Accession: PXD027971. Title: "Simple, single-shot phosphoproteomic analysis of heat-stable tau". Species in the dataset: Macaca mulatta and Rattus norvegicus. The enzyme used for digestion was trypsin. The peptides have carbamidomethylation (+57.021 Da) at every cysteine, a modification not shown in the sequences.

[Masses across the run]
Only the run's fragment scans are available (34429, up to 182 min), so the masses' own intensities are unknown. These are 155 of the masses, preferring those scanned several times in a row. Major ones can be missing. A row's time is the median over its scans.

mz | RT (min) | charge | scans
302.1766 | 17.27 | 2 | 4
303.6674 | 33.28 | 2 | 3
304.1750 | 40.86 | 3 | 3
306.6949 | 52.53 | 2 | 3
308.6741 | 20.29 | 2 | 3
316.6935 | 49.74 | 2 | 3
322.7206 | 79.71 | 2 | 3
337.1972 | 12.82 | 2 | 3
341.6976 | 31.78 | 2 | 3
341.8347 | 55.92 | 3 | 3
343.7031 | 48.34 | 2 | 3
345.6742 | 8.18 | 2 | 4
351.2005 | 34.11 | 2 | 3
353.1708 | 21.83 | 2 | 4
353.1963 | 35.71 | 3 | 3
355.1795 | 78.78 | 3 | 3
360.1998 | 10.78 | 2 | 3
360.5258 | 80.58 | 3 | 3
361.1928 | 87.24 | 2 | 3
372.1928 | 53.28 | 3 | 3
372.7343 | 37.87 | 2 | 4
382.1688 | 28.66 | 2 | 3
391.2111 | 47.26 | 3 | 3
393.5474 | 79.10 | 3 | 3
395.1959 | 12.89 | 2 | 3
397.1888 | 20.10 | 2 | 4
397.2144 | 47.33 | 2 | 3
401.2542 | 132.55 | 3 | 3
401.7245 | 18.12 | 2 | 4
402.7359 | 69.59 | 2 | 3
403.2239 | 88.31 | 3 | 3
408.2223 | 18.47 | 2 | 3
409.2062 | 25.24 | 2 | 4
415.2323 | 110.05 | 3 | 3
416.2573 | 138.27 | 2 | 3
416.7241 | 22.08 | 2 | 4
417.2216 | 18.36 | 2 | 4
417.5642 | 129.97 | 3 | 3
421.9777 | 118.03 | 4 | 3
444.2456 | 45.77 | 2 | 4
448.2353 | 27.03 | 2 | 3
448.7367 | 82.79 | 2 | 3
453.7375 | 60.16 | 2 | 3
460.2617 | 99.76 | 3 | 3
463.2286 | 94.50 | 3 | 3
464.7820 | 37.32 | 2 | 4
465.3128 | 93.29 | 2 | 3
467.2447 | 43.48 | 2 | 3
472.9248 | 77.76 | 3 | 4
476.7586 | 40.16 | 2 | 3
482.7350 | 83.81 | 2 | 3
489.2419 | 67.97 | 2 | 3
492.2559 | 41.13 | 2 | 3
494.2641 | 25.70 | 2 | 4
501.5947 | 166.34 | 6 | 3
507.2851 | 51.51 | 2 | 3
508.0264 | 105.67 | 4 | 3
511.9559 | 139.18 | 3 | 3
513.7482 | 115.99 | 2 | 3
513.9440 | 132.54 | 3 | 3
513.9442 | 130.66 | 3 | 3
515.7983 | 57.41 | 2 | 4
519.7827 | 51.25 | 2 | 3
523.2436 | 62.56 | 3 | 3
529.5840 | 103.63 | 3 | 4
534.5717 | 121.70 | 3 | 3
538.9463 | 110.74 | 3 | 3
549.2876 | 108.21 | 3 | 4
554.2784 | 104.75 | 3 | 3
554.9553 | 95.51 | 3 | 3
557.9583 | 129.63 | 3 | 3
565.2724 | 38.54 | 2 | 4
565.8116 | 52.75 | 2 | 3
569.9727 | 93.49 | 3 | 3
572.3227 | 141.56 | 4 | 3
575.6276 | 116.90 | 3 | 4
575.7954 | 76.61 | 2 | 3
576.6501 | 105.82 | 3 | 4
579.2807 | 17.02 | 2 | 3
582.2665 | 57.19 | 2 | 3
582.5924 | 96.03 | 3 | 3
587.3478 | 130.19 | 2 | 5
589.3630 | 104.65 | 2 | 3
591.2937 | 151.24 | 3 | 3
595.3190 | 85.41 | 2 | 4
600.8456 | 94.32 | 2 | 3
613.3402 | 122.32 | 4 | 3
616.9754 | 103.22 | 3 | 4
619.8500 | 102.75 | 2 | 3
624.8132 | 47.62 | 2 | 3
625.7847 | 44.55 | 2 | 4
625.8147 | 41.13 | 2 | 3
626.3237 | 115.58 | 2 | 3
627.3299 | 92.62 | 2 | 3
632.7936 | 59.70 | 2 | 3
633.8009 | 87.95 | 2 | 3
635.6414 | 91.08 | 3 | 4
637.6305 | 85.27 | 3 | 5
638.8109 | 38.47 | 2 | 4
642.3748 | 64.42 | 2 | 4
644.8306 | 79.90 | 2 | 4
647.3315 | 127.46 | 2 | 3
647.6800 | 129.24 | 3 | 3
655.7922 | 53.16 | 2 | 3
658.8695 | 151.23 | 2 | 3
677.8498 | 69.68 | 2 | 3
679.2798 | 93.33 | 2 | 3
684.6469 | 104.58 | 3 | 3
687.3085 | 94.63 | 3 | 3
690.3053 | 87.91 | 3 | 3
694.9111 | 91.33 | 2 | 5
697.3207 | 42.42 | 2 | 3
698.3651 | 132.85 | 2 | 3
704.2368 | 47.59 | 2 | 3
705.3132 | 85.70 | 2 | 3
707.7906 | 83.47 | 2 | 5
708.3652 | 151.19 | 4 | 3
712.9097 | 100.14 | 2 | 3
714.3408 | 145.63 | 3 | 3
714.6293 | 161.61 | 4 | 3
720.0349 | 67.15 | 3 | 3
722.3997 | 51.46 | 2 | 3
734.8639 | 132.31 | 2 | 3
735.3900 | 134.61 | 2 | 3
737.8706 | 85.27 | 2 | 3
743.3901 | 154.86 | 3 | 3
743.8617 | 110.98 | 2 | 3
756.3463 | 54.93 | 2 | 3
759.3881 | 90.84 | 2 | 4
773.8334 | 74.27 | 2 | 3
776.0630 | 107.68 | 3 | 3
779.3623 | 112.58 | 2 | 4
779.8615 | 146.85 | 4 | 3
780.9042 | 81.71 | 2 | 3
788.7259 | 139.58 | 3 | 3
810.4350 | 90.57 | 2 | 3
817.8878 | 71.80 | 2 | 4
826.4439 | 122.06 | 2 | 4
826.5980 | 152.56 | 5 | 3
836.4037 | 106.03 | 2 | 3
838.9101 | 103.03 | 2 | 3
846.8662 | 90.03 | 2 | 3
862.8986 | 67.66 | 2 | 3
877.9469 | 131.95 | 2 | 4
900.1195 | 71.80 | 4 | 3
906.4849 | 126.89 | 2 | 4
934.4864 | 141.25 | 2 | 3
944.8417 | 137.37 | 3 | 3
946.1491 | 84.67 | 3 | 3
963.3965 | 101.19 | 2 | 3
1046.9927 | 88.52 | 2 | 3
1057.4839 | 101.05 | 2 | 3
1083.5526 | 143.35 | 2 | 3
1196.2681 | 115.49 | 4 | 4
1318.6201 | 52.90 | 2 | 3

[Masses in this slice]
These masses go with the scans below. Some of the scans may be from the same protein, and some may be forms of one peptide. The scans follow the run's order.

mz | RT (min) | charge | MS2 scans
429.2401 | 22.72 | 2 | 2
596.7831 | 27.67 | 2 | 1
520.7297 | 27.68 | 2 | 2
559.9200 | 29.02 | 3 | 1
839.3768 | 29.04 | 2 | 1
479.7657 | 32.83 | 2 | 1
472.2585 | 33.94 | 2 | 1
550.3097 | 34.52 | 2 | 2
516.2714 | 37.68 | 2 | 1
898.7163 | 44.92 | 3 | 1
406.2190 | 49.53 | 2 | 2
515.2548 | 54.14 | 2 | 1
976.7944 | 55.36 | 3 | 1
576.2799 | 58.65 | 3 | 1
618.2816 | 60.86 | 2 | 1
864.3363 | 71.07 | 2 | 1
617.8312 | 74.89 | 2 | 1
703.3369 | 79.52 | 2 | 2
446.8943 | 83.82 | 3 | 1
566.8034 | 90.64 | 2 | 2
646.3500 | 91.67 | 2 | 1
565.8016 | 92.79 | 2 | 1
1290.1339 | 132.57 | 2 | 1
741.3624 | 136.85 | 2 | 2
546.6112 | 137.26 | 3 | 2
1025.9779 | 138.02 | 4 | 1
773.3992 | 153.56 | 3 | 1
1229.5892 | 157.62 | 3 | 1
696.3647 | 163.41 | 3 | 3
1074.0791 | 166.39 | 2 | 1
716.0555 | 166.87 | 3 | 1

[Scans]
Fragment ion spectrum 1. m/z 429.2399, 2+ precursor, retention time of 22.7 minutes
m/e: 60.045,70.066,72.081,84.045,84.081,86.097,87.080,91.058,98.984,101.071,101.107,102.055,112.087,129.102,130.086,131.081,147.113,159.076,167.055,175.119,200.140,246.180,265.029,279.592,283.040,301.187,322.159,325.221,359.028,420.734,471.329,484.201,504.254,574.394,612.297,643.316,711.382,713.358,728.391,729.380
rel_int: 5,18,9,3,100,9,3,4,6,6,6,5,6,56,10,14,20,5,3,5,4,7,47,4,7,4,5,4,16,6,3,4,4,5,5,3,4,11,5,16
Ion assignments: [(70.066, "immonium P"), (72.081, "immonium V"), (84.045, "immonium E-H2O"), (84.081, "immonium K-NH3"), (101.071, "immonium Q"), (101.107, "a1"), (102.055, "immonium E"), (129.102, "y1-H2O"), (130.086, "y1-NH3"), (147.113, "y1"), (246.180, "y2"), (420.734, "parent-NH3++"), (484.201, "PEQE internal"), (612.297, "b5"), (729.380, "y6")]
Top hit: KPEQEVK (confidence 0.85)
From: Protein piccolo (PCLO, F7HKA9)

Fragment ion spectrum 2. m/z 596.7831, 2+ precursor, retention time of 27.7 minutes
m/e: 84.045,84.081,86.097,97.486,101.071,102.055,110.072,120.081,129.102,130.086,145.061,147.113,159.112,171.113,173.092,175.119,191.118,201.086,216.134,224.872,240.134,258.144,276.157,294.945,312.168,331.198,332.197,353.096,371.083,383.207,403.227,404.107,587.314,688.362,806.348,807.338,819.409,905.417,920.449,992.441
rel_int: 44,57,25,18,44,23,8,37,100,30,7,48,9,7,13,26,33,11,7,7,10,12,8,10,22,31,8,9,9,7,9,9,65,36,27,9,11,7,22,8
Ion assignments: [(84.045, "immonium Q-NH3"), (84.081, "immonium K-NH3"), (101.071, "immonium Q"), (129.102, "y1-H2O"), (130.086, "y1-NH3"), (145.061, "b2"), (147.113, "y1"), (258.144, "y2-NH3"), (403.227, "y4"), (587.314, "y6"), (688.362, "y7"), (819.409, "y8"), (920.449, "y9")]
Top hit: GSQTMTPSGAQK (confidence 0.99)
From: Protein piccolo (PCLO, F7HKA9)

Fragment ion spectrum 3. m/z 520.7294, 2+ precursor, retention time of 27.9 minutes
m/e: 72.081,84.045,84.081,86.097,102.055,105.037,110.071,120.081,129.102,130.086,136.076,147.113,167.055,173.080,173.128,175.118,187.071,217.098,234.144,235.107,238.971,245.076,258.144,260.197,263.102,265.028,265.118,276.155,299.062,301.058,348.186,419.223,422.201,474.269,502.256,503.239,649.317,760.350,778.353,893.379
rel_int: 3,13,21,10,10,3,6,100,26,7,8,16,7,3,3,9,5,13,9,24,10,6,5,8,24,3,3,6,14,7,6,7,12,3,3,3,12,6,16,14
Ion assignments: [(84.045, "immonium E-H2O"), (84.081, "immonium K-NH3"), (102.055, "immonium E"), (120.081, "immonium F"), (129.102, "y1-H2O"), (130.086, "y1-NH3"), (147.113, "y1"), (234.144, "y2"), (235.107, "a2"), (245.076, "DE internal"), (263.102, "b2"), (348.186, "y3"), (419.223, "y4"), (502.256, "y5-H2O"), (503.239, "y5-NH3"), (649.317, "y6"), (760.350, "y7-H2O"), (778.353, "y7"), (893.379, "y8")]
Top hit: FDEETANSK (confidence 0.99)
From: Tropomodulin 2 (TMOD2, A0A1D5QAZ4)

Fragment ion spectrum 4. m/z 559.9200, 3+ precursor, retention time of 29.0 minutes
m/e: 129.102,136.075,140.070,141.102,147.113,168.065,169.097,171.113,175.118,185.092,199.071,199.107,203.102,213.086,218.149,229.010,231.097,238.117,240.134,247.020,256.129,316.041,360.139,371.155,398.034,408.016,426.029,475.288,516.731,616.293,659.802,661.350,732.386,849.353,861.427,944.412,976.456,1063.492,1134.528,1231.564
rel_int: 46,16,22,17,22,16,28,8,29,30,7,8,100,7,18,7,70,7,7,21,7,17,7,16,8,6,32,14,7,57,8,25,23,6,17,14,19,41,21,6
Ion assignments: [(129.102, "y1-H2O"), (141.102, "PA-CO internal"), (147.113, "y1"), (169.097, "PA internal"), (185.092, "SP internal"), (203.102, "a2"), (213.086, "b2-H2O"), (218.149, "y2"), (231.097, "b2"), (238.117, "SPA-H2O internal"), (256.129, "SPA internal"), (360.139, "b3"), (371.155, "PASD internal"), (475.288, "y4"), (616.293, "y12++"), (659.802, "y13++"), (661.350, "y6"), (732.386, "y7"), (861.427, "y8"), (976.456, "y9"), (1063.492, "y10"), (1134.528, "y11")]
Top hit: TEESPASDEAGEKEAK (confidence 0.99)
From: High mobility group nucleosome binding domain 1 (HMGN1, A0A1D5RJ15)

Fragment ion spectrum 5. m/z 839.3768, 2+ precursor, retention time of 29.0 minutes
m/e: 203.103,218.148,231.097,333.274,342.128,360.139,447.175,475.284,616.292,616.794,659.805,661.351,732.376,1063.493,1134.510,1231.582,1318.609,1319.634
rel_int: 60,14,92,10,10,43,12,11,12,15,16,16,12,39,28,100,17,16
Same neutral mass as scan 4, at another charge and at about the same time. The peaks in common include that scan's y2, y4, y6, y7, y10, y11, y12++ and y13++.
Ion assignments: [(203.103, "a2"), (218.148, "y2"), (231.097, "b2"), (342.128, "b3-H2O"), (360.139, "b3"), (447.175, "b4"), (475.284, "y4"), (616.292, "y12++"), (616.794, "y12++ 13C"), (659.805, "y13++"), (661.351, "y6"), (732.376, "y7"), (1063.493, "y10"), (1134.510, "y11"), (1231.582, "y12"), (1318.609, "y13")]
Top hit: TEESPASDEAGEKEAK (confidence 0.99)
From: High mobility group nucleosome binding domain 1 (HMGN1, A0A1D5RJ15)

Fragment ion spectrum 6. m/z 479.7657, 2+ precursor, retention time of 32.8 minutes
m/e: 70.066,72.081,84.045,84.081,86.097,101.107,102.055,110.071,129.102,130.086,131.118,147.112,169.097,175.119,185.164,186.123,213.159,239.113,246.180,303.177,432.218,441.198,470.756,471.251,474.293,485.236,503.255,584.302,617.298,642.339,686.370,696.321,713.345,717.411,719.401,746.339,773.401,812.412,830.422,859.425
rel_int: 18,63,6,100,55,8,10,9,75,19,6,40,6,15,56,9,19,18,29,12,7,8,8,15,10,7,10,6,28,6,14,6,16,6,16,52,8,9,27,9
Ion assignments: [(70.066, "immonium P"), (72.081, "immonium V"), (84.045, "immonium E-H2O"), (84.081, "immonium K-NH3"), (101.107, "a1"), (102.055, "immonium E"), (129.102, "y1-H2O"), (130.086, "y1-NH3"), (147.112, "y1"), (169.097, "b2-NH3"), (186.123, "b2"), (246.180, "y2"), (441.198, "PDVE internal"), (470.756, "parent-H2O++"), (471.251, "parent-NH3++"), (474.293, "y4"), (485.236, "b5"), (584.302, "b6"), (686.370, "y6"), (696.321, "b7-NH3"), (713.345, "b7"), (773.401, "y7"), (812.412, "b8"), (830.422, "y8")]
Top hit: KGSPDVEVK (confidence 0.99)
From: Signal regulatory protein alpha (SIRPA, A0A5F7ZTA6)
Probably co-isolated: VLENAEGAR/2 at m/z 479.75, with y1 175.119, b2 213.159, y3 303.177, y4 432.218, y5 503.255, y6 617.298, y7 746.339, y8 859.425

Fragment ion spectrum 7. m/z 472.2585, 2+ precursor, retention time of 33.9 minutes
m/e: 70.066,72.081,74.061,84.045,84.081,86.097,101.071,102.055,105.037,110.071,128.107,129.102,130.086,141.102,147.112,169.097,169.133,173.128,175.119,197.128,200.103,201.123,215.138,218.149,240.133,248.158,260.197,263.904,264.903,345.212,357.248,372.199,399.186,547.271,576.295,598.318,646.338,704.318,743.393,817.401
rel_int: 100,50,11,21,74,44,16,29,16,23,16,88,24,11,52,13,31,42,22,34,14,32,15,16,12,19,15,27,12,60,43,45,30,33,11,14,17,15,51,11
Ion assignments: [(70.066, "immonium P"), (72.081, "immonium V"), (74.061, "immonium T"), (84.081, "immonium K-NH3"), (129.102, "y1-H2O"), (130.086, "y1-NH3"), (147.112, "y1"), (169.133, "PV-CO internal"), (173.128, "a2"), (197.128, "PV internal"), (201.123, "b2"), (248.158, "y2"), (345.212, "y3"), (372.199, "y7++"), (399.186, "PVSD internal"), (547.271, "y5"), (646.338, "y6"), (743.393, "y7")]
Top hit: VTPVSDPTK (confidence 0.99)
From: a variant or close relative of Signal regulatory protein alpha (SIRPA, A0A5F7ZTA6)

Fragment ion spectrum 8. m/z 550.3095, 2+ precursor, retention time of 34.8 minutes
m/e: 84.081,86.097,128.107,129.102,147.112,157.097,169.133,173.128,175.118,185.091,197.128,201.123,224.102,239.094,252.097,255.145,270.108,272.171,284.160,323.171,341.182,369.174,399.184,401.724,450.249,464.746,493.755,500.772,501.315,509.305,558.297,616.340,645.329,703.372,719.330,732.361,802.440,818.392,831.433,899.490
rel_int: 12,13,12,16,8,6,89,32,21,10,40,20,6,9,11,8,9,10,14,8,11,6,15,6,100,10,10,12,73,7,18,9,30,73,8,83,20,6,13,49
Against scan 7, the neutral mass is about 156.10 Da heavier. The peaks in common include that scan's b2. Moved by the same mass, divided by the ion's charge: that scan's y3 to 501.315 (y4 here), y5 to 703.372 (y6 here), y6 to 802.440 (y7 here), y7 to 899.490 (y8 here), y7++ to 450.249 (y8++ here).
Ion assignments: [(84.081, "immonium K-NH3"), (169.133, "PV-CO internal"), (173.128, "a2"), (175.118, "y1"), (197.128, "PV internal"), (201.123, "b2"), (284.160, "PVS internal"), (399.184, "PVSD internal"), (401.724, "y7++"), (450.249, "y8++"), (500.772, "y9++"), (501.315, "y4"), (616.340, "y5"), (703.372, "y6"), (802.440, "y7"), (899.490, "y8")]
Top hit: VTPVSDPTKR (confidence 0.99)
From: a variant or close relative of Signal regulatory protein alpha (SIRPA, A0A5F7ZTA6)

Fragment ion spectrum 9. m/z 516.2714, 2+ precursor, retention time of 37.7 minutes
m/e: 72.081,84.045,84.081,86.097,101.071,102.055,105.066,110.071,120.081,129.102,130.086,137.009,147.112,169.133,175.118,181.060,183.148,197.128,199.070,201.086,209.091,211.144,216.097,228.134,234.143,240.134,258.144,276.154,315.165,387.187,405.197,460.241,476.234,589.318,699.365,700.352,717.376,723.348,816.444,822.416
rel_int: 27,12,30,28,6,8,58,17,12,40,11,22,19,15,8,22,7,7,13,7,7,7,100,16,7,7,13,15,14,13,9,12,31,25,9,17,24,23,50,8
Ion assignments: [(72.081, "immonium V"), (84.045, "immonium E-H2O"), (84.081, "immonium K-NH3"), (86.097, "immonium L/I"), (101.071, "immonium Q"), (102.055, "immonium E"), (129.102, "y1-H2O"), (130.086, "y1-NH3"), (147.112, "y1"), (199.070, "b2-NH3"), (201.086, "AE internal"), (216.097, "b2"), (228.134, "QV internal"), (258.144, "y2-H2O"), (276.154, "y2"), (315.165, "b3"), (387.187, "y3-H2O"), (405.197, "y3"), (476.234, "y4"), (589.318, "y5"), (699.365, "y6-H2O"), (700.352, "y6-NH3"), (717.376, "y6"), (816.444, "y7")]
Top hit: SQVQIAEEK (confidence 0.99)
From: Protein piccolo (PCLO, F7HKA9)

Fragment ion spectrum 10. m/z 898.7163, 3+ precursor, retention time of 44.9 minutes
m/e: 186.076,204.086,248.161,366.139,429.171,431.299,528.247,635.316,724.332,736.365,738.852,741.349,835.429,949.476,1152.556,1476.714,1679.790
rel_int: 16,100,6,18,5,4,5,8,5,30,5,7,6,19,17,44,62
Ion assignments: [(186.076, "HexNAc-H2O"), (204.086, "HexNAc"), (248.161, "y2"), (366.139, "HexHexNAc"), (429.171, "b4"), (635.316, "y5"), (724.332, "b7-NH3"), (736.365, "y6"), (738.852, "Y0++"), (741.349, "b7"), (835.429, "y7"), (949.476, "y8"), (1476.714, "Y0"), (1679.790, "Y1")]
Top hit: ADNQVN(+1216.42)VTCQVTK selected as M+1 (confidence 0.90)
From: Signal regulatory protein alpha (SIRPA, A0A5F7ZTA6)

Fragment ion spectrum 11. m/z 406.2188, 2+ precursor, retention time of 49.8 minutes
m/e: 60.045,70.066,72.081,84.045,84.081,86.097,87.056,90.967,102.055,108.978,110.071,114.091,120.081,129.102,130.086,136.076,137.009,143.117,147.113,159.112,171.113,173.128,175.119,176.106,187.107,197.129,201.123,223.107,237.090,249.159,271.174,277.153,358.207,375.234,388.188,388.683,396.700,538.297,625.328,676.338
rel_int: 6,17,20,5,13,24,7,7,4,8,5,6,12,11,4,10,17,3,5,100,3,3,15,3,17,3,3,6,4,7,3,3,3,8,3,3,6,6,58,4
Ion assignments: [(60.045, "a1"), (72.081, "immonium V"), (86.097, "immonium L/I"), (136.076, "immonium Y"), (159.112, "a2"), (173.128, "SI-CO internal"), (175.119, "y1"), (187.107, "b2"), (201.123, "SI internal"), (271.174, "y2-NH3"), (358.207, "y3-NH3"), (375.234, "y3"), (538.297, "y4"), (625.328, "y5")]
Top hit: SVSYSIR (confidence 0.95)
From: Signal regulatory protein alpha (SIRPA, A0A5F7ZTA6)

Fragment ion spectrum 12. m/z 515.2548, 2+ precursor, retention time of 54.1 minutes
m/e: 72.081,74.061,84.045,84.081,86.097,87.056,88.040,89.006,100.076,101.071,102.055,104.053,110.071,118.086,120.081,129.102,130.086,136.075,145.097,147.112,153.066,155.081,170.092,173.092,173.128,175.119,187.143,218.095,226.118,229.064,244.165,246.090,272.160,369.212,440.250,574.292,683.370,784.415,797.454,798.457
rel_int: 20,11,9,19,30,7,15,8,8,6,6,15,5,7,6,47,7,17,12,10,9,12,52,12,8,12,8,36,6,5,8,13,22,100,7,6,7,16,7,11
Ion assignments: [(72.081, "immonium V"), (74.061, "immonium T"), (84.081, "immonium K-NH3"), (87.056, "a1"), (88.040, "immonium D"), (100.076, "y1-H2O"), (104.053, "immonium M"), (118.086, "y1"), (155.081, "PG internal"), (218.095, "a2"), (229.064, "b2-NH3"), (246.090, "b2"), (272.160, "y3"), (369.212, "y4"), (440.250, "y5"), (683.370, "y7"), (784.415, "y8")]
Top hit: NMTDKAPPGV (confidence 0.99)
From: Calcium/calmodulin-dependent protein kinase II inhibitor 1 (CAMK2N1, F7HAQ0)

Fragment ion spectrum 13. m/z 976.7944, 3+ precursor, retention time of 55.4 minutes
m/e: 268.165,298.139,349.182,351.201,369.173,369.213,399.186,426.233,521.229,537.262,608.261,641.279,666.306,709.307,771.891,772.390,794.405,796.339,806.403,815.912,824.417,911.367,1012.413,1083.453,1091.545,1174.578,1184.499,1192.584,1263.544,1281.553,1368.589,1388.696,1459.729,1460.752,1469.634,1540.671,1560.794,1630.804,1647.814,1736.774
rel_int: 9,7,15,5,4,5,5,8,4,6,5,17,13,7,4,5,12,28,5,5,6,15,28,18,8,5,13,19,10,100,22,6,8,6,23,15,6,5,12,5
Ion assignments: [(268.165, "PVA internal"), (298.139, "PAE internal"), (349.182, "y3"), (369.173, "b3"), (369.213, "TPVA internal"), (399.186, "PAET internal"), (426.233, "EKPA internal"), (521.229, "y5"), (537.262, "b5"), (608.261, "y6"), (641.279, "y13++"), (666.306, "b6"), (709.307, "y7"), (771.891, "b15-H2O++"), (772.390, "b15-NH3++"), (794.405, "b7"), (796.339, "y8"), (815.912, "b16-NH3++"), (824.417, "b16++"), (911.367, "y9"), (1012.413, "y10"), (1083.453, "y11"), (1091.545, "b10"), (1174.578, "b11-H2O"), (1184.499, "y12"), (1192.584, "b11"), (1263.544, "y13-H2O"), (1281.553, "y13"), (1368.589, "y14"), (1388.696, "b13"), (1459.729, "b14"), (1469.634, "y15"), (1540.671, "y16"), (1560.794, "b15"), (1630.804, "b16-NH3"), (1647.814, "b16"), (1736.774, "y18")]
Top hit: (-17.03)-QEKPAEKPAETPVATSPTATDSTSGDSSR (confidence 0.99)
From: UV excision repair protein RAD23 (RAD23B, H9YX93)

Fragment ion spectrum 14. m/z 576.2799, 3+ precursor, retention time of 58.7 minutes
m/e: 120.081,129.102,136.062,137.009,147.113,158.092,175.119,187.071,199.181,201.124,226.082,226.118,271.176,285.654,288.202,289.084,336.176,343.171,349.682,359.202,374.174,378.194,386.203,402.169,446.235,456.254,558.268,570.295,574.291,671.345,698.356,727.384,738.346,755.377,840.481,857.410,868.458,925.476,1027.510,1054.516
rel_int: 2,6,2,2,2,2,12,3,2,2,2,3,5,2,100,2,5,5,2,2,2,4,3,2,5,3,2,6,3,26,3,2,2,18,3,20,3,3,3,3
Ion assignments: [(147.113, "y1"), (201.124, "b2"), (349.682, "y6++"), (378.194, "y7++"), (671.345, "b6"), (698.356, "y6"), (738.346, "y7-NH3"), (755.377, "y7")]
Top hit: SLENLNSDVGEPTHSK (confidence 0.75)
From: DNA 3'-5' helicase (Wrn, A0ABK0KWG5, Rattus norvegicus), if the peptide is right

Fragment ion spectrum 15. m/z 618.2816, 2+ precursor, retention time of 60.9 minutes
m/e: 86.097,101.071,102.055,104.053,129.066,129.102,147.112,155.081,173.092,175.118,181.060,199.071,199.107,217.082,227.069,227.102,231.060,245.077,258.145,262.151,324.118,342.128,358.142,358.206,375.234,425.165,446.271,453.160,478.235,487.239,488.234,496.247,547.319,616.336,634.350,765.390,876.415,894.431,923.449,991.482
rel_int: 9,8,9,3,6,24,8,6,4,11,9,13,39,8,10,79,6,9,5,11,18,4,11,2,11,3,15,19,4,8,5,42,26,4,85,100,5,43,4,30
Ion assignments: [(86.097, "immonium L/I"), (102.055, "a1"), (104.053, "immonium M"), (155.081, "TA-H2O internal"), (173.092, "TA internal"), (175.118, "y1"), (199.107, "PE-CO internal"), (217.082, "a2"), (227.069, "b2-H2O"), (227.102, "PE internal"), (245.077, "b2"), (262.151, "y2"), (324.118, "b3-H2O"), (342.128, "b3"), (358.142, "PEM internal"), (358.206, "y3-NH3"), (375.234, "y3"), (446.271, "y4"), (453.160, "b4-H2O"), (487.239, "y9-H2O++"), (496.247, "y9++"), (547.319, "y5"), (616.336, "y6-H2O"), (634.350, "y6"), (765.390, "y7"), (876.415, "y8-H2O"), (894.431, "y8"), (991.482, "y9")]
Top hit: EDPEMSTALSR (confidence 0.99)
From: Protein FAM131B (EGK_14276, G7MN60)

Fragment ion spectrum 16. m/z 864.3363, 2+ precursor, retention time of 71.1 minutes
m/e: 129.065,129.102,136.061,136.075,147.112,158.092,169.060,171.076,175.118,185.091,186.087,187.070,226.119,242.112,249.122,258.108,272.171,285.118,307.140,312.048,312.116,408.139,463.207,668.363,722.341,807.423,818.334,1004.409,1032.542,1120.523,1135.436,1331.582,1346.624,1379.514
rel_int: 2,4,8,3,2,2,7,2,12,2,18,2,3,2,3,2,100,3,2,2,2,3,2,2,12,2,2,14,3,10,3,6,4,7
Ion assignments: [(136.075, "immonium Y"), (158.092, "a2"), (169.060, "b2-NH3"), (175.118, "y1"), (186.087, "b2"), (187.070, "GE internal"), (272.171, "y2"), (408.139, "YDE internal"), (818.334, "y7"), (1004.409, "y9"), (1135.436, "y10"), (1379.514, "y12")]
Top hit: GQYDEMGENMADDPR (confidence 0.99)
From: Protein piccolo (PCLO, F7HKA9)

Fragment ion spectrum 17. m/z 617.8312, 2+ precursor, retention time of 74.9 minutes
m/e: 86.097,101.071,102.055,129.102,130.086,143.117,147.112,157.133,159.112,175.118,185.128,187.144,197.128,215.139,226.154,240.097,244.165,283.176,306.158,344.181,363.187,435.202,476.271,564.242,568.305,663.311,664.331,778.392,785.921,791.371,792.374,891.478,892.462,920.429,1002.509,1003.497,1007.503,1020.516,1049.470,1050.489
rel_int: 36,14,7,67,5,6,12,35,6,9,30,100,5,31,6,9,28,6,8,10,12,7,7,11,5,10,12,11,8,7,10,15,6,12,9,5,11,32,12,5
Ion assignments: [(86.097, "immonium L/I"), (102.055, "immonium E"), (129.102, "y1-H2O"), (130.086, "y1-NH3"), (147.112, "y1"), (187.144, "a2"), (197.128, "b2-H2O"), (215.139, "b2"), (344.181, "b3"), (363.187, "y3"), (476.271, "y4"), (778.392, "y7"), (891.478, "y8"), (1002.509, "y9-H2O"), (1003.497, "y9-NH3"), (1020.516, "y9")]
Top hit: TIELNSTITDK (confidence 0.99)
From: Protein piccolo (PCLO, F7HKA9)

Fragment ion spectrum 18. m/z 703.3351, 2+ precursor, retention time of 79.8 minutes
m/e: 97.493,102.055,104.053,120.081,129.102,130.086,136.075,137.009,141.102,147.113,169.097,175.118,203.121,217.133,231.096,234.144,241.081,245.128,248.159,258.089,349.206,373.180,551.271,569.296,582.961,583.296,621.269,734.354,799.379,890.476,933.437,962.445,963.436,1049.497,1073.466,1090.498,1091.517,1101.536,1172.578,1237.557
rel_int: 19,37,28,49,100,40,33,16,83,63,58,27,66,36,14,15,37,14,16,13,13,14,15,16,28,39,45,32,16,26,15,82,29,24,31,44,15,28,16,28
Ion assignments: [(102.055, "immonium E"), (120.081, "immonium F"), (129.102, "y1-H2O"), (130.086, "y1-NH3"), (136.075, "immonium Y"), (141.102, "a2"), (147.113, "y1"), (169.097, "b2"), (217.133, "PF-CO internal"), (231.096, "TE internal"), (245.128, "PF internal"), (248.159, "y2"), (349.206, "y3"), (569.296, "y5"), (799.379, "y7"), (962.445, "y8"), (1073.466, "y9-NH3"), (1090.498, "y9"), (1237.557, "y10")]
Top hit: APFQYTEGYTTK (confidence 0.99)
From: Protein piccolo (PCLO, F7HKA9)

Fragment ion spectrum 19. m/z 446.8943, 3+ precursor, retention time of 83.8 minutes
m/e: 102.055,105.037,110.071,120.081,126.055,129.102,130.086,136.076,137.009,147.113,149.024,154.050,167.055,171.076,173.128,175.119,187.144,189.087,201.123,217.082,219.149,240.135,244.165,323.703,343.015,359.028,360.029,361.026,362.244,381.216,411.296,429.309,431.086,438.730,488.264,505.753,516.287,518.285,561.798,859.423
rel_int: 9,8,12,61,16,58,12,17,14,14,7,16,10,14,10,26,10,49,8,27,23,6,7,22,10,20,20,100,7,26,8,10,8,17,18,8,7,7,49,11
Ion assignments: [(102.055, "immonium E"), (120.081, "immonium F"), (175.119, "y1"), (189.087, "a2"), (217.082, "b2"), (323.703, "y5++"), (381.216, "y6++"), (438.730, "y7++"), (488.264, "y8++"), (516.287, "y4-NH3"), (561.798, "y9++"), (859.423, "y7-NH3")]
Top hit: SEFVDDITTRR (confidence 0.99)
From: Protein piccolo (PCLO, F7HKA9)

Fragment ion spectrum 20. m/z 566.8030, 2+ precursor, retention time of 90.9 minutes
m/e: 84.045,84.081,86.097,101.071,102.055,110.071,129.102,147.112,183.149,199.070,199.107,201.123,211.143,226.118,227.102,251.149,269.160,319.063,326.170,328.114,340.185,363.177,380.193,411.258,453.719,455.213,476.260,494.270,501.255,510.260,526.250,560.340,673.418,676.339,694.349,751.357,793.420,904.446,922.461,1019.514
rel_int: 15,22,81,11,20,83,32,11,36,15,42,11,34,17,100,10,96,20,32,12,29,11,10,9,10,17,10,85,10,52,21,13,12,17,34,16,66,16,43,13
Ion assignments: [(84.045, "immonium E-H2O"), (86.097, "immonium L/I"), (101.071, "immonium Q"), (102.055, "immonium E"), (110.071, "immonium H"), (183.149, "a2"), (199.107, "PE-CO internal"), (211.143, "b2"), (226.118, "PQ internal"), (227.102, "PE internal"), (251.149, "y2-H2O"), (269.160, "y2"), (326.170, "PEV internal"), (340.185, "b3"), (363.177, "PQH internal"), (380.193, "y3-NH3"), (455.213, "PEVE internal"), (476.260, "y4-H2O"), (494.270, "y4"), (501.255, "b9++"), (510.260, "y9++"), (526.250, "PEVEA internal"), (676.339, "y6-H2O"), (694.349, "y6"), (793.420, "y7"), (904.446, "y8-H2O"), (922.461, "y8"), (1019.514, "y9")]
Top hit: LPEVEAPQHL (confidence 0.99)
From: Nucleobindin-1 (NUCB1, F6ZVE3)

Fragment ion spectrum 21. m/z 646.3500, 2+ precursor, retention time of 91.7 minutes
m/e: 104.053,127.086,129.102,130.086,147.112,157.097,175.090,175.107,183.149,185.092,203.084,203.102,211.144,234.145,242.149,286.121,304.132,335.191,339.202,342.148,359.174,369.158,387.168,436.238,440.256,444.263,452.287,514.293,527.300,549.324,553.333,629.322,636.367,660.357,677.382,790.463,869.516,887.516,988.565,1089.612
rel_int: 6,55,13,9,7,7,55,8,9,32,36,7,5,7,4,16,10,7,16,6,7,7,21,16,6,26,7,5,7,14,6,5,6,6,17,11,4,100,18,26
Ion assignments: [(104.053, "immonium M"), (129.102, "y1-H2O"), (130.086, "y1-NH3"), (147.112, "y1"), (175.090, "a2"), (175.107, "TT-CO internal"), (183.149, "PL-CO internal"), (185.092, "TT-H2O internal"), (203.084, "b2"), (203.102, "TT internal"), (211.144, "PL internal"), (234.145, "y2"), (242.149, "LQ internal"), (286.121, "b3-H2O"), (304.132, "b3"), (335.191, "y3"), (339.202, "PLQ internal"), (387.168, "b4-H2O"), (436.238, "y4"), (444.263, "y8++"), (452.287, "PLQL internal"), (549.324, "y5"), (553.333, "PLQLT internal"), (660.357, "y6-NH3"), (677.382, "y6"), (790.463, "y7"), (887.516, "y8"), (988.565, "y9"), (1089.612, "y10")]
Top hit: AMTTPLQLTTSK (confidence 0.99)
From: Protein piccolo (PCLO, F7HKA9)

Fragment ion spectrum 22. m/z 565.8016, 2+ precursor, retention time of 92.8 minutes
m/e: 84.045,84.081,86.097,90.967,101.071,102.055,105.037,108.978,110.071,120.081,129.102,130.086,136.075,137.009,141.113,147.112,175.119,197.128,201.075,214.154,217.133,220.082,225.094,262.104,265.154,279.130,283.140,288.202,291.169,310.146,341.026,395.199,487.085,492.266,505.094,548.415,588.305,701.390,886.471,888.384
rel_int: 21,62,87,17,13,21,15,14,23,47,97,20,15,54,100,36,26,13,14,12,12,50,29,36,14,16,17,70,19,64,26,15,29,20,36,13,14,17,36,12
Ion assignments: [(84.045, "immonium Q-NH3"), (86.097, "immonium L/I"), (101.071, "immonium Q"), (120.081, "immonium F"), (175.119, "y1"), (217.133, "a2"), (283.140, "PGQ internal"), (288.202, "y2"), (492.266, "y9++"), (588.305, "y5"), (701.390, "y6"), (886.471, "y8")]
Top hit: FPGQLNADLR (confidence 0.95)
From: Tubulin beta chain (TUBB, P69895) (or a close relative)

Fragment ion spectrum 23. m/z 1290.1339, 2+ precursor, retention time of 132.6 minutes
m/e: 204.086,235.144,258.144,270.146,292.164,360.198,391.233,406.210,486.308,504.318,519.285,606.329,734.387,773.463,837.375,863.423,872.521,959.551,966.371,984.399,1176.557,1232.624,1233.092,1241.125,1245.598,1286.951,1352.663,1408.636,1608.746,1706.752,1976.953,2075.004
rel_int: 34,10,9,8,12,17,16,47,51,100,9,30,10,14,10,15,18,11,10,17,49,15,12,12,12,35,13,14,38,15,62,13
Ion assignments: [(235.144, "a2"), (258.144, "y2-NH3"), (270.146, "PTA internal"), (292.164, "YK internal"), (391.233, "b3"), (406.210, "y3"), (486.308, "b4-H2O"), (504.318, "b4"), (606.329, "y5"), (734.387, "y6"), (773.463, "b7"), (863.423, "y7"), (872.521, "b8"), (959.551, "b9"), (1176.557, "y10"), (1245.598, "y11-H3PO4"), (1408.636, "y12-H3PO4"), (1608.746, "y14-H3PO4"), (1706.752, "y14"), (1976.953, "y18-H3PO4")]
Top hit: VYKLPTAVSLYS(+79.97)PTDEQSIMQK selected as M+1 (confidence 0.99)
From: Protein piccolo (PCLO, F7HKA9)

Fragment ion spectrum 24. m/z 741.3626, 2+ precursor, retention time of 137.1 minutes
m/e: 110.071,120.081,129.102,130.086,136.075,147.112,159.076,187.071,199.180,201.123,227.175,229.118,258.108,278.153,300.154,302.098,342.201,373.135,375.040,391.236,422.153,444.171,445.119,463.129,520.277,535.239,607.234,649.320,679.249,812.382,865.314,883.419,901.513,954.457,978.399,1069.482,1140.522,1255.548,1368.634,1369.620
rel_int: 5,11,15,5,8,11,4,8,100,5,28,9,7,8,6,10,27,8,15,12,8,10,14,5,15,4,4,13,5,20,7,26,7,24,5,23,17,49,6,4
Ion assignments: [(129.102, "y1-H2O"), (130.086, "y1-NH3"), (136.075, "immonium Y"), (147.112, "y1"), (159.076, "DA-CO internal"), (187.071, "DA internal"), (199.180, "a2"), (201.123, "LD-CO internal"), (227.175, "b2"), (229.118, "LD internal"), (258.108, "ADA internal"), (278.153, "y2"), (300.154, "LDA internal"), (302.098, "DAD internal"), (342.201, "b3"), (373.135, "DADA internal"), (391.236, "y3"), (422.153, "YEE internal"), (520.277, "y4"), (535.239, "YEEL internal"), (649.320, "y5"), (812.382, "y6"), (883.419, "y7"), (954.457, "y8"), (1069.482, "y9"), (1140.522, "y10"), (1255.548, "y11"), (1368.634, "y12")]
Top hit: LLDADAAYEELMK (confidence 0.99)
From: Protein piccolo (PCLO, F7HKA9)

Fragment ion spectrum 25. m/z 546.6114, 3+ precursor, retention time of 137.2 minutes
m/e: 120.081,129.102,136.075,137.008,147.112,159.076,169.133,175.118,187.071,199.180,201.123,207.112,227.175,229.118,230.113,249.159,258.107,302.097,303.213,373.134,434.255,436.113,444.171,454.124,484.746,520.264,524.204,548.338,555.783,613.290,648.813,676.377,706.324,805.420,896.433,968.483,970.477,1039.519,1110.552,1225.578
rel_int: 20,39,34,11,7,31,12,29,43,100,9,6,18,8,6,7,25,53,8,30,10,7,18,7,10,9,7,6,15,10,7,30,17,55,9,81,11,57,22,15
Against scan 24, the neutral mass is about 156.10 Da heavier. Shared peaks include that scan's b2. Shifted by that mass: scan 24's y1 to 303.213 (y2 here), y2 to 434.255 (y3 here), y4 to 676.377 (y5 here), y5 to 805.420 (y6 here), y6 to 968.483 (y7 here).
Ion assignments: [(136.075, "immonium Y"), (159.076, "DA-CO internal"), (175.118, "y1"), (187.071, "DA internal"), (199.180, "a2"), (201.123, "LD-CO internal"), (227.175, "b2"), (229.118, "LD internal"), (258.107, "ADA internal"), (302.097, "DAD internal"), (303.213, "y2"), (373.134, "DADA internal"), (434.255, "y3"), (484.746, "y7++"), (520.264, "y8++"), (555.783, "y9++"), (613.290, "y10++"), (648.813, "y11++"), (676.377, "y5"), (706.324, "y12++"), (805.420, "y6"), (968.483, "y7"), (1039.519, "y8"), (1110.552, "y9"), (1225.578, "y10")]
Top hit: LLDADAAYEELMKR (confidence 0.99)
From: Protein piccolo (PCLO, F7HKA9)

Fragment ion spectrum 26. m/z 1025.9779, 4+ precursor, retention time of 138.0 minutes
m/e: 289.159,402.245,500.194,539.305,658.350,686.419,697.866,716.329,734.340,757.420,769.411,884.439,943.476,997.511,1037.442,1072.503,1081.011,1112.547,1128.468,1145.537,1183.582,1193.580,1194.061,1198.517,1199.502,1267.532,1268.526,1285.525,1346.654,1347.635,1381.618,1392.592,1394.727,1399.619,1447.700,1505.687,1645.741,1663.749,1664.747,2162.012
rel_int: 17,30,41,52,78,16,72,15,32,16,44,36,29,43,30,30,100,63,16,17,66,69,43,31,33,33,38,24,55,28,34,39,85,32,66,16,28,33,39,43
Ion assignments: [(289.159, "y2"), (402.245, "y3"), (500.194, "PASED internal"), (539.305, "y4"), (769.411, "y6"), (884.439, "y7"), (997.511, "y8"), (1072.503, "y19-NH3++"), (1081.011, "y19++"), (1112.547, "y9"), (1145.537, "y20++"), (1183.582, "y10"), (1194.061, "y21++"), (1198.517, "b11"), (1267.532, "b12-H2O"), (1268.526, "b12-NH3"), (1285.525, "b12"), (1346.654, "y11"), (1381.618, "b13-NH3"), (1447.700, "y12")]
Top hit: AAEPNNHTEYASIQTSPQ(+0.98)PASEDTLTYADLDMVHLNR (confidence 0.40) / AAEPNNHTEYASIQTSPQPASEDTLTYADLDMVHLNR selected as M+1 (confidence 0.20) / AAEPNN(+0.98)HTEYASIQTSPQPASEDTLTYADLDMVHLNR (confidence 0.10) / AAEPN(+0.98)NHTEYASIQTSPQPASEDTLTYADLDMVHLNR (confidence 0.10)
From: Signal regulatory protein alpha (SIRPA, A0A5F7ZTA6)

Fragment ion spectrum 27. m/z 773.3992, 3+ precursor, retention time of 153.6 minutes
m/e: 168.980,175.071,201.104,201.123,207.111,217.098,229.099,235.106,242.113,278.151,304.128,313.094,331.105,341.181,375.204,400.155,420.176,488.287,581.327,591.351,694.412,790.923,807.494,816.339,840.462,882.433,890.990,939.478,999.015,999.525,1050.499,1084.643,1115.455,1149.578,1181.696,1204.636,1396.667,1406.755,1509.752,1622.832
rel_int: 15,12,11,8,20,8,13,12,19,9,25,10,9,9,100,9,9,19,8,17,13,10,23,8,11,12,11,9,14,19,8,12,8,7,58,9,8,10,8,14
Ion assignments: [(175.071, "b2"), (201.104, "PM-CO internal"), (201.123, "TV internal"), (207.111, "SF-CO internal"), (217.098, "SF-H2O internal"), (229.099, "PM internal"), (235.106, "SF internal"), (278.151, "y2"), (304.128, "b3-H2O"), (375.204, "y3"), (488.287, "y4"), (581.327, "PPSSVI internal"), (591.351, "y11++"), (790.923, "y14++"), (840.462, "y15++"), (890.990, "y16++"), (999.015, "y18++"), (999.525, "y18++ 13C"), (1084.643, "y10"), (1181.696, "y11")]
Top hit: SSFSETVFDHPPSSVIILPMK (confidence 0.99)
From: Protein piccolo (PCLO, F7HKA9)

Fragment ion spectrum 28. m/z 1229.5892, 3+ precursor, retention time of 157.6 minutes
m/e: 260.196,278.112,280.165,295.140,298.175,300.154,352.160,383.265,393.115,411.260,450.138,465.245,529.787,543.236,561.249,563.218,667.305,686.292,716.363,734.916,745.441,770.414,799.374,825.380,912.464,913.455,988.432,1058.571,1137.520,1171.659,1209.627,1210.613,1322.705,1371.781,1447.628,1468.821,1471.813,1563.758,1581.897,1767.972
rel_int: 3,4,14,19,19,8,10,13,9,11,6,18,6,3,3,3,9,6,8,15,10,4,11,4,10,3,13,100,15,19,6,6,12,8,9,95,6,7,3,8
Ion assignments: [(260.196, "y2"), (280.165, "IPS-H2O internal"), (295.140, "b3-H3PO4"), (298.175, "IPS internal"), (300.154, "LGE internal"), (352.160, "b4-H3PO4"), (393.115, "b3"), (411.260, "IPSL internal"), (450.138, "b4"), (465.245, "b5-H3PO4"), (529.787, "y9++"), (563.218, "b5"), (667.305, "b7-H3PO4"), (734.916, "y13++"), (745.441, "y6"), (825.380, "b9-H3PO4"), (988.432, "b10-H3PO4"), (1058.571, "y9"), (1171.659, "y10"), (1371.781, "y12"), (1447.628, "b15-H3PO4"), (1468.821, "y13"), (1581.897, "y14"), (1767.972, "y16")]
Top hit: S(+79.97)PQGLSDTGYSSDGISSSLGEIPSLIPTDEKDILK (confidence 0.90)
From: Protein piccolo (PCLO, F7HKA9)

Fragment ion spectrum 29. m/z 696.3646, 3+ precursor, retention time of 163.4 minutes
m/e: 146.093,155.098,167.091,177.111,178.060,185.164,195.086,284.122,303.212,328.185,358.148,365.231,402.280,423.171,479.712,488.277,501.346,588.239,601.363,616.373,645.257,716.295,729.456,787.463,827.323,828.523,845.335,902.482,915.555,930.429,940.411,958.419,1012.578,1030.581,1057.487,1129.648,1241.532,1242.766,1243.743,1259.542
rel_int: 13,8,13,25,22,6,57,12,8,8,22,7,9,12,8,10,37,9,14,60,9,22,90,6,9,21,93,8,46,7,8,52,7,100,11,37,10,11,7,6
Ion assignments: [(167.091, "a2"), (195.086, "b2"), (303.212, "y2"), (328.185, "LVD internal"), (358.148, "b3"), (365.231, "y6++"), (402.280, "y3"), (423.171, "b8++"), (479.712, "b9++"), (501.346, "y4"), (588.239, "b5"), (616.373, "y5"), (645.257, "b6"), (716.295, "b7"), (729.456, "y6"), (827.323, "b8-H2O"), (828.523, "y7"), (845.335, "b8"), (915.555, "y8"), (930.429, "a9"), (940.411, "b9-H2O"), (958.419, "b9"), (1012.578, "y9-H2O"), (1030.581, "y9"), (1057.487, "b10"), (1129.648, "y10"), (1241.532, "b12-H2O"), (1259.542, "b12")]
Top hit: GHYTEGAELVDSVLDVVRK (confidence 0.99)
From: Tubulin beta chain (TUBB, P69895) (or a close relative)

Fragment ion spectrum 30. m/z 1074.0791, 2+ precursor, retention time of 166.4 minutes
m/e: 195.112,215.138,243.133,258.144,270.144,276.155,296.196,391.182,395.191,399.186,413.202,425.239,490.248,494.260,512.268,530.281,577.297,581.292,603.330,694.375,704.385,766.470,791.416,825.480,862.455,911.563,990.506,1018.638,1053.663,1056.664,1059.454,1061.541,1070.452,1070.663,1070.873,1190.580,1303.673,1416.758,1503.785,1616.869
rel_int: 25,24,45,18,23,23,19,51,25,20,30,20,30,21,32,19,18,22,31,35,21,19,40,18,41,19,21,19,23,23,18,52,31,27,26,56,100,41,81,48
Ion assignments: [(215.138, "a2"), (243.133, "b2"), (258.144, "y2-H2O"), (276.155, "y2"), (391.182, "y3"), (413.202, "b4-H2O"), (490.248, "y4"), (512.268, "b5-H2O"), (530.281, "b5"), (603.330, "y5"), (704.385, "y6"), (791.416, "y7"), (825.480, "b8-H2O"), (862.455, "y8"), (990.506, "y9"), (1061.541, "y10"), (1190.580, "y11"), (1303.673, "y12"), (1416.758, "y13"), (1503.785, "y14"), (1616.869, "y15")]
Top hit: LESTVLSILEAQASTLVDEK selected as M+1 (confidence 0.99)
From: Protein piccolo (PCLO, F7HKA9)

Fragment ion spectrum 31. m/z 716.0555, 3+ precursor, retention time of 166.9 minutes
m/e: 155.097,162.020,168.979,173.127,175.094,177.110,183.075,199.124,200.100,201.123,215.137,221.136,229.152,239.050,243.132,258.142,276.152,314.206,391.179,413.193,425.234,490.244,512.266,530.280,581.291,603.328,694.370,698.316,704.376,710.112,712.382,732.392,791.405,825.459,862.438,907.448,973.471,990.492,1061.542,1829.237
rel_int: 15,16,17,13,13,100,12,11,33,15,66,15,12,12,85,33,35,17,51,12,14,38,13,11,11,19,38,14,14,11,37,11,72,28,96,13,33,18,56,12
Ion assignments: [(173.127, "TV-CO internal"), (200.100, "AQ internal"), (201.123, "TV internal"), (215.137, "a2"), (243.132, "b2"), (258.142, "y2-H2O"), (276.152, "y2"), (314.206, "TVL internal"), (391.179, "y3"), (413.193, "b4-H2O"), (490.244, "y4"), (512.266, "b5-H2O"), (530.280, "b5"), (603.328, "y5"), (704.376, "y6"), (712.382, "b7-H2O"), (791.405, "y7"), (825.459, "b8-H2O"), (862.438, "y8"), (973.471, "y9-NH3"), (990.492, "y9"), (1061.542, "y10")]
Top hit: LESTVLSILEAQASTLVDEK (confidence 0.99)
From: Protein piccolo (PCLO, F7HKA9)

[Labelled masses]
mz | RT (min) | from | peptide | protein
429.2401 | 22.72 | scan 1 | KPEQEVK | PCLO
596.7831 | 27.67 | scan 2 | GSQTMTPSGAQK | PCLO
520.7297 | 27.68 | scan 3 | FDEETANSK | TMOD2
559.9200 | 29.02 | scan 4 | TEESPASDEAGEKEAK | HMGN1
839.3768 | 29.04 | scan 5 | TEESPASDEAGEKEAK | HMGN1
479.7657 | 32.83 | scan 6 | KGSPDVEVK | SIRPA
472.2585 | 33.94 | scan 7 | VTPVSDPTK | a variant or close relative of SIRPA
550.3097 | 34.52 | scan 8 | VTPVSDPTKR | a variant or close relative of SIRPA
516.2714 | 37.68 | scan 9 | SQVQIAEEK | PCLO
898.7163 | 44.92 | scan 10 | ADNQVN(+1216.42)VTCQVTK selected as M+1 | SIRPA
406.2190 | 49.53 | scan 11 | SVSYSIR | SIRPA
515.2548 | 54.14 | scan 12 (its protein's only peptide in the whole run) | NMTDKAPPGV | CAMK2N1 (rests on one peptide)
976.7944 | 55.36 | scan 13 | (-17.03)-QEKPAEKPAETPVATSPTATDSTSGDSSR | RAD23B
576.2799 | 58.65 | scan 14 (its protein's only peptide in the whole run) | SLENLNSDVGEPTHSK (uncertain) | Wrn, if the peptide is right (rests on one peptide)
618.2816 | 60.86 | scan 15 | EDPEMSTALSR | Protein FAM131B (G7MN60)
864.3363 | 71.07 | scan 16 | GQYDEMGENMADDPR | PCLO
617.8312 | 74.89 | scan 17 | TIELNSTITDK | PCLO
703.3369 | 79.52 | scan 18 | APFQYTEGYTTK | PCLO
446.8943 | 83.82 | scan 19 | SEFVDDITTRR | PCLO
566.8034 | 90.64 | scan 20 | LPEVEAPQHL | NUCB1
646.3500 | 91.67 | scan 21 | AMTTPLQLTTSK | PCLO
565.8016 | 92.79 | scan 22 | FPGQLNADLR | TUBB (or a close relative)
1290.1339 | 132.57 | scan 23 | VYKLPTAVSLYS(+79.97)PTDEQSIMQK selected as M+1 | PCLO
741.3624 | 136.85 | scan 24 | LLDADAAYEELMK | PCLO
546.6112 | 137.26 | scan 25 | LLDADAAYEELMKR | PCLO
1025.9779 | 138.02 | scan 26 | AAEPNNHTEYASIQTSPQ(+0.98)PASEDTLTYADLDMVHLNR (modification uncertain) | SIRPA
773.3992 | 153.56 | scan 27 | SSFSETVFDHPPSSVIILPMK | PCLO
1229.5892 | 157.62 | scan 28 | S(+79.97)PQGLSDTGYSSDGISSSLGEIPSLIPTDEKDILK | PCLO
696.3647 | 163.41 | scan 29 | GHYTEGAELVDSVLDVVRK | TUBB (or a close relative)
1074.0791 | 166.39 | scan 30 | LESTVLSILEAQASTLVDEK selected as M+1 | PCLO
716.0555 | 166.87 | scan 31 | LESTVLSILEAQASTLVDEK | PCLO

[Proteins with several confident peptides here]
- Scans 1, 2, 9, 16, 17, 18, 19, 21, 23, 24, 25, 27, 28, 30 and 31: 14 peptides of Protein piccolo (PCLO, F7HKA9). These scans cover residues 1137-1143, 1245-1253, 1334-1368, 1390-1409, 1475-1485, 1647-1657, 1861-1882, 2036-2049, 2310-2330, 2796-2807, 3399-3413 and 3673-3696 of its 5181 residues.
- Scans 6, 7, 8, 10, 11 and 26: 6 peptides of Signal regulatory protein alpha (SIRPA, A0A5F7ZTA6) or of its close relatives.
- Scans 22 and 29: 2 peptides of Tubulin beta chain (TUBB, P69895). These scans cover residues 104-122 and 242-251 of its 444 residues. Each could also come from a close relative.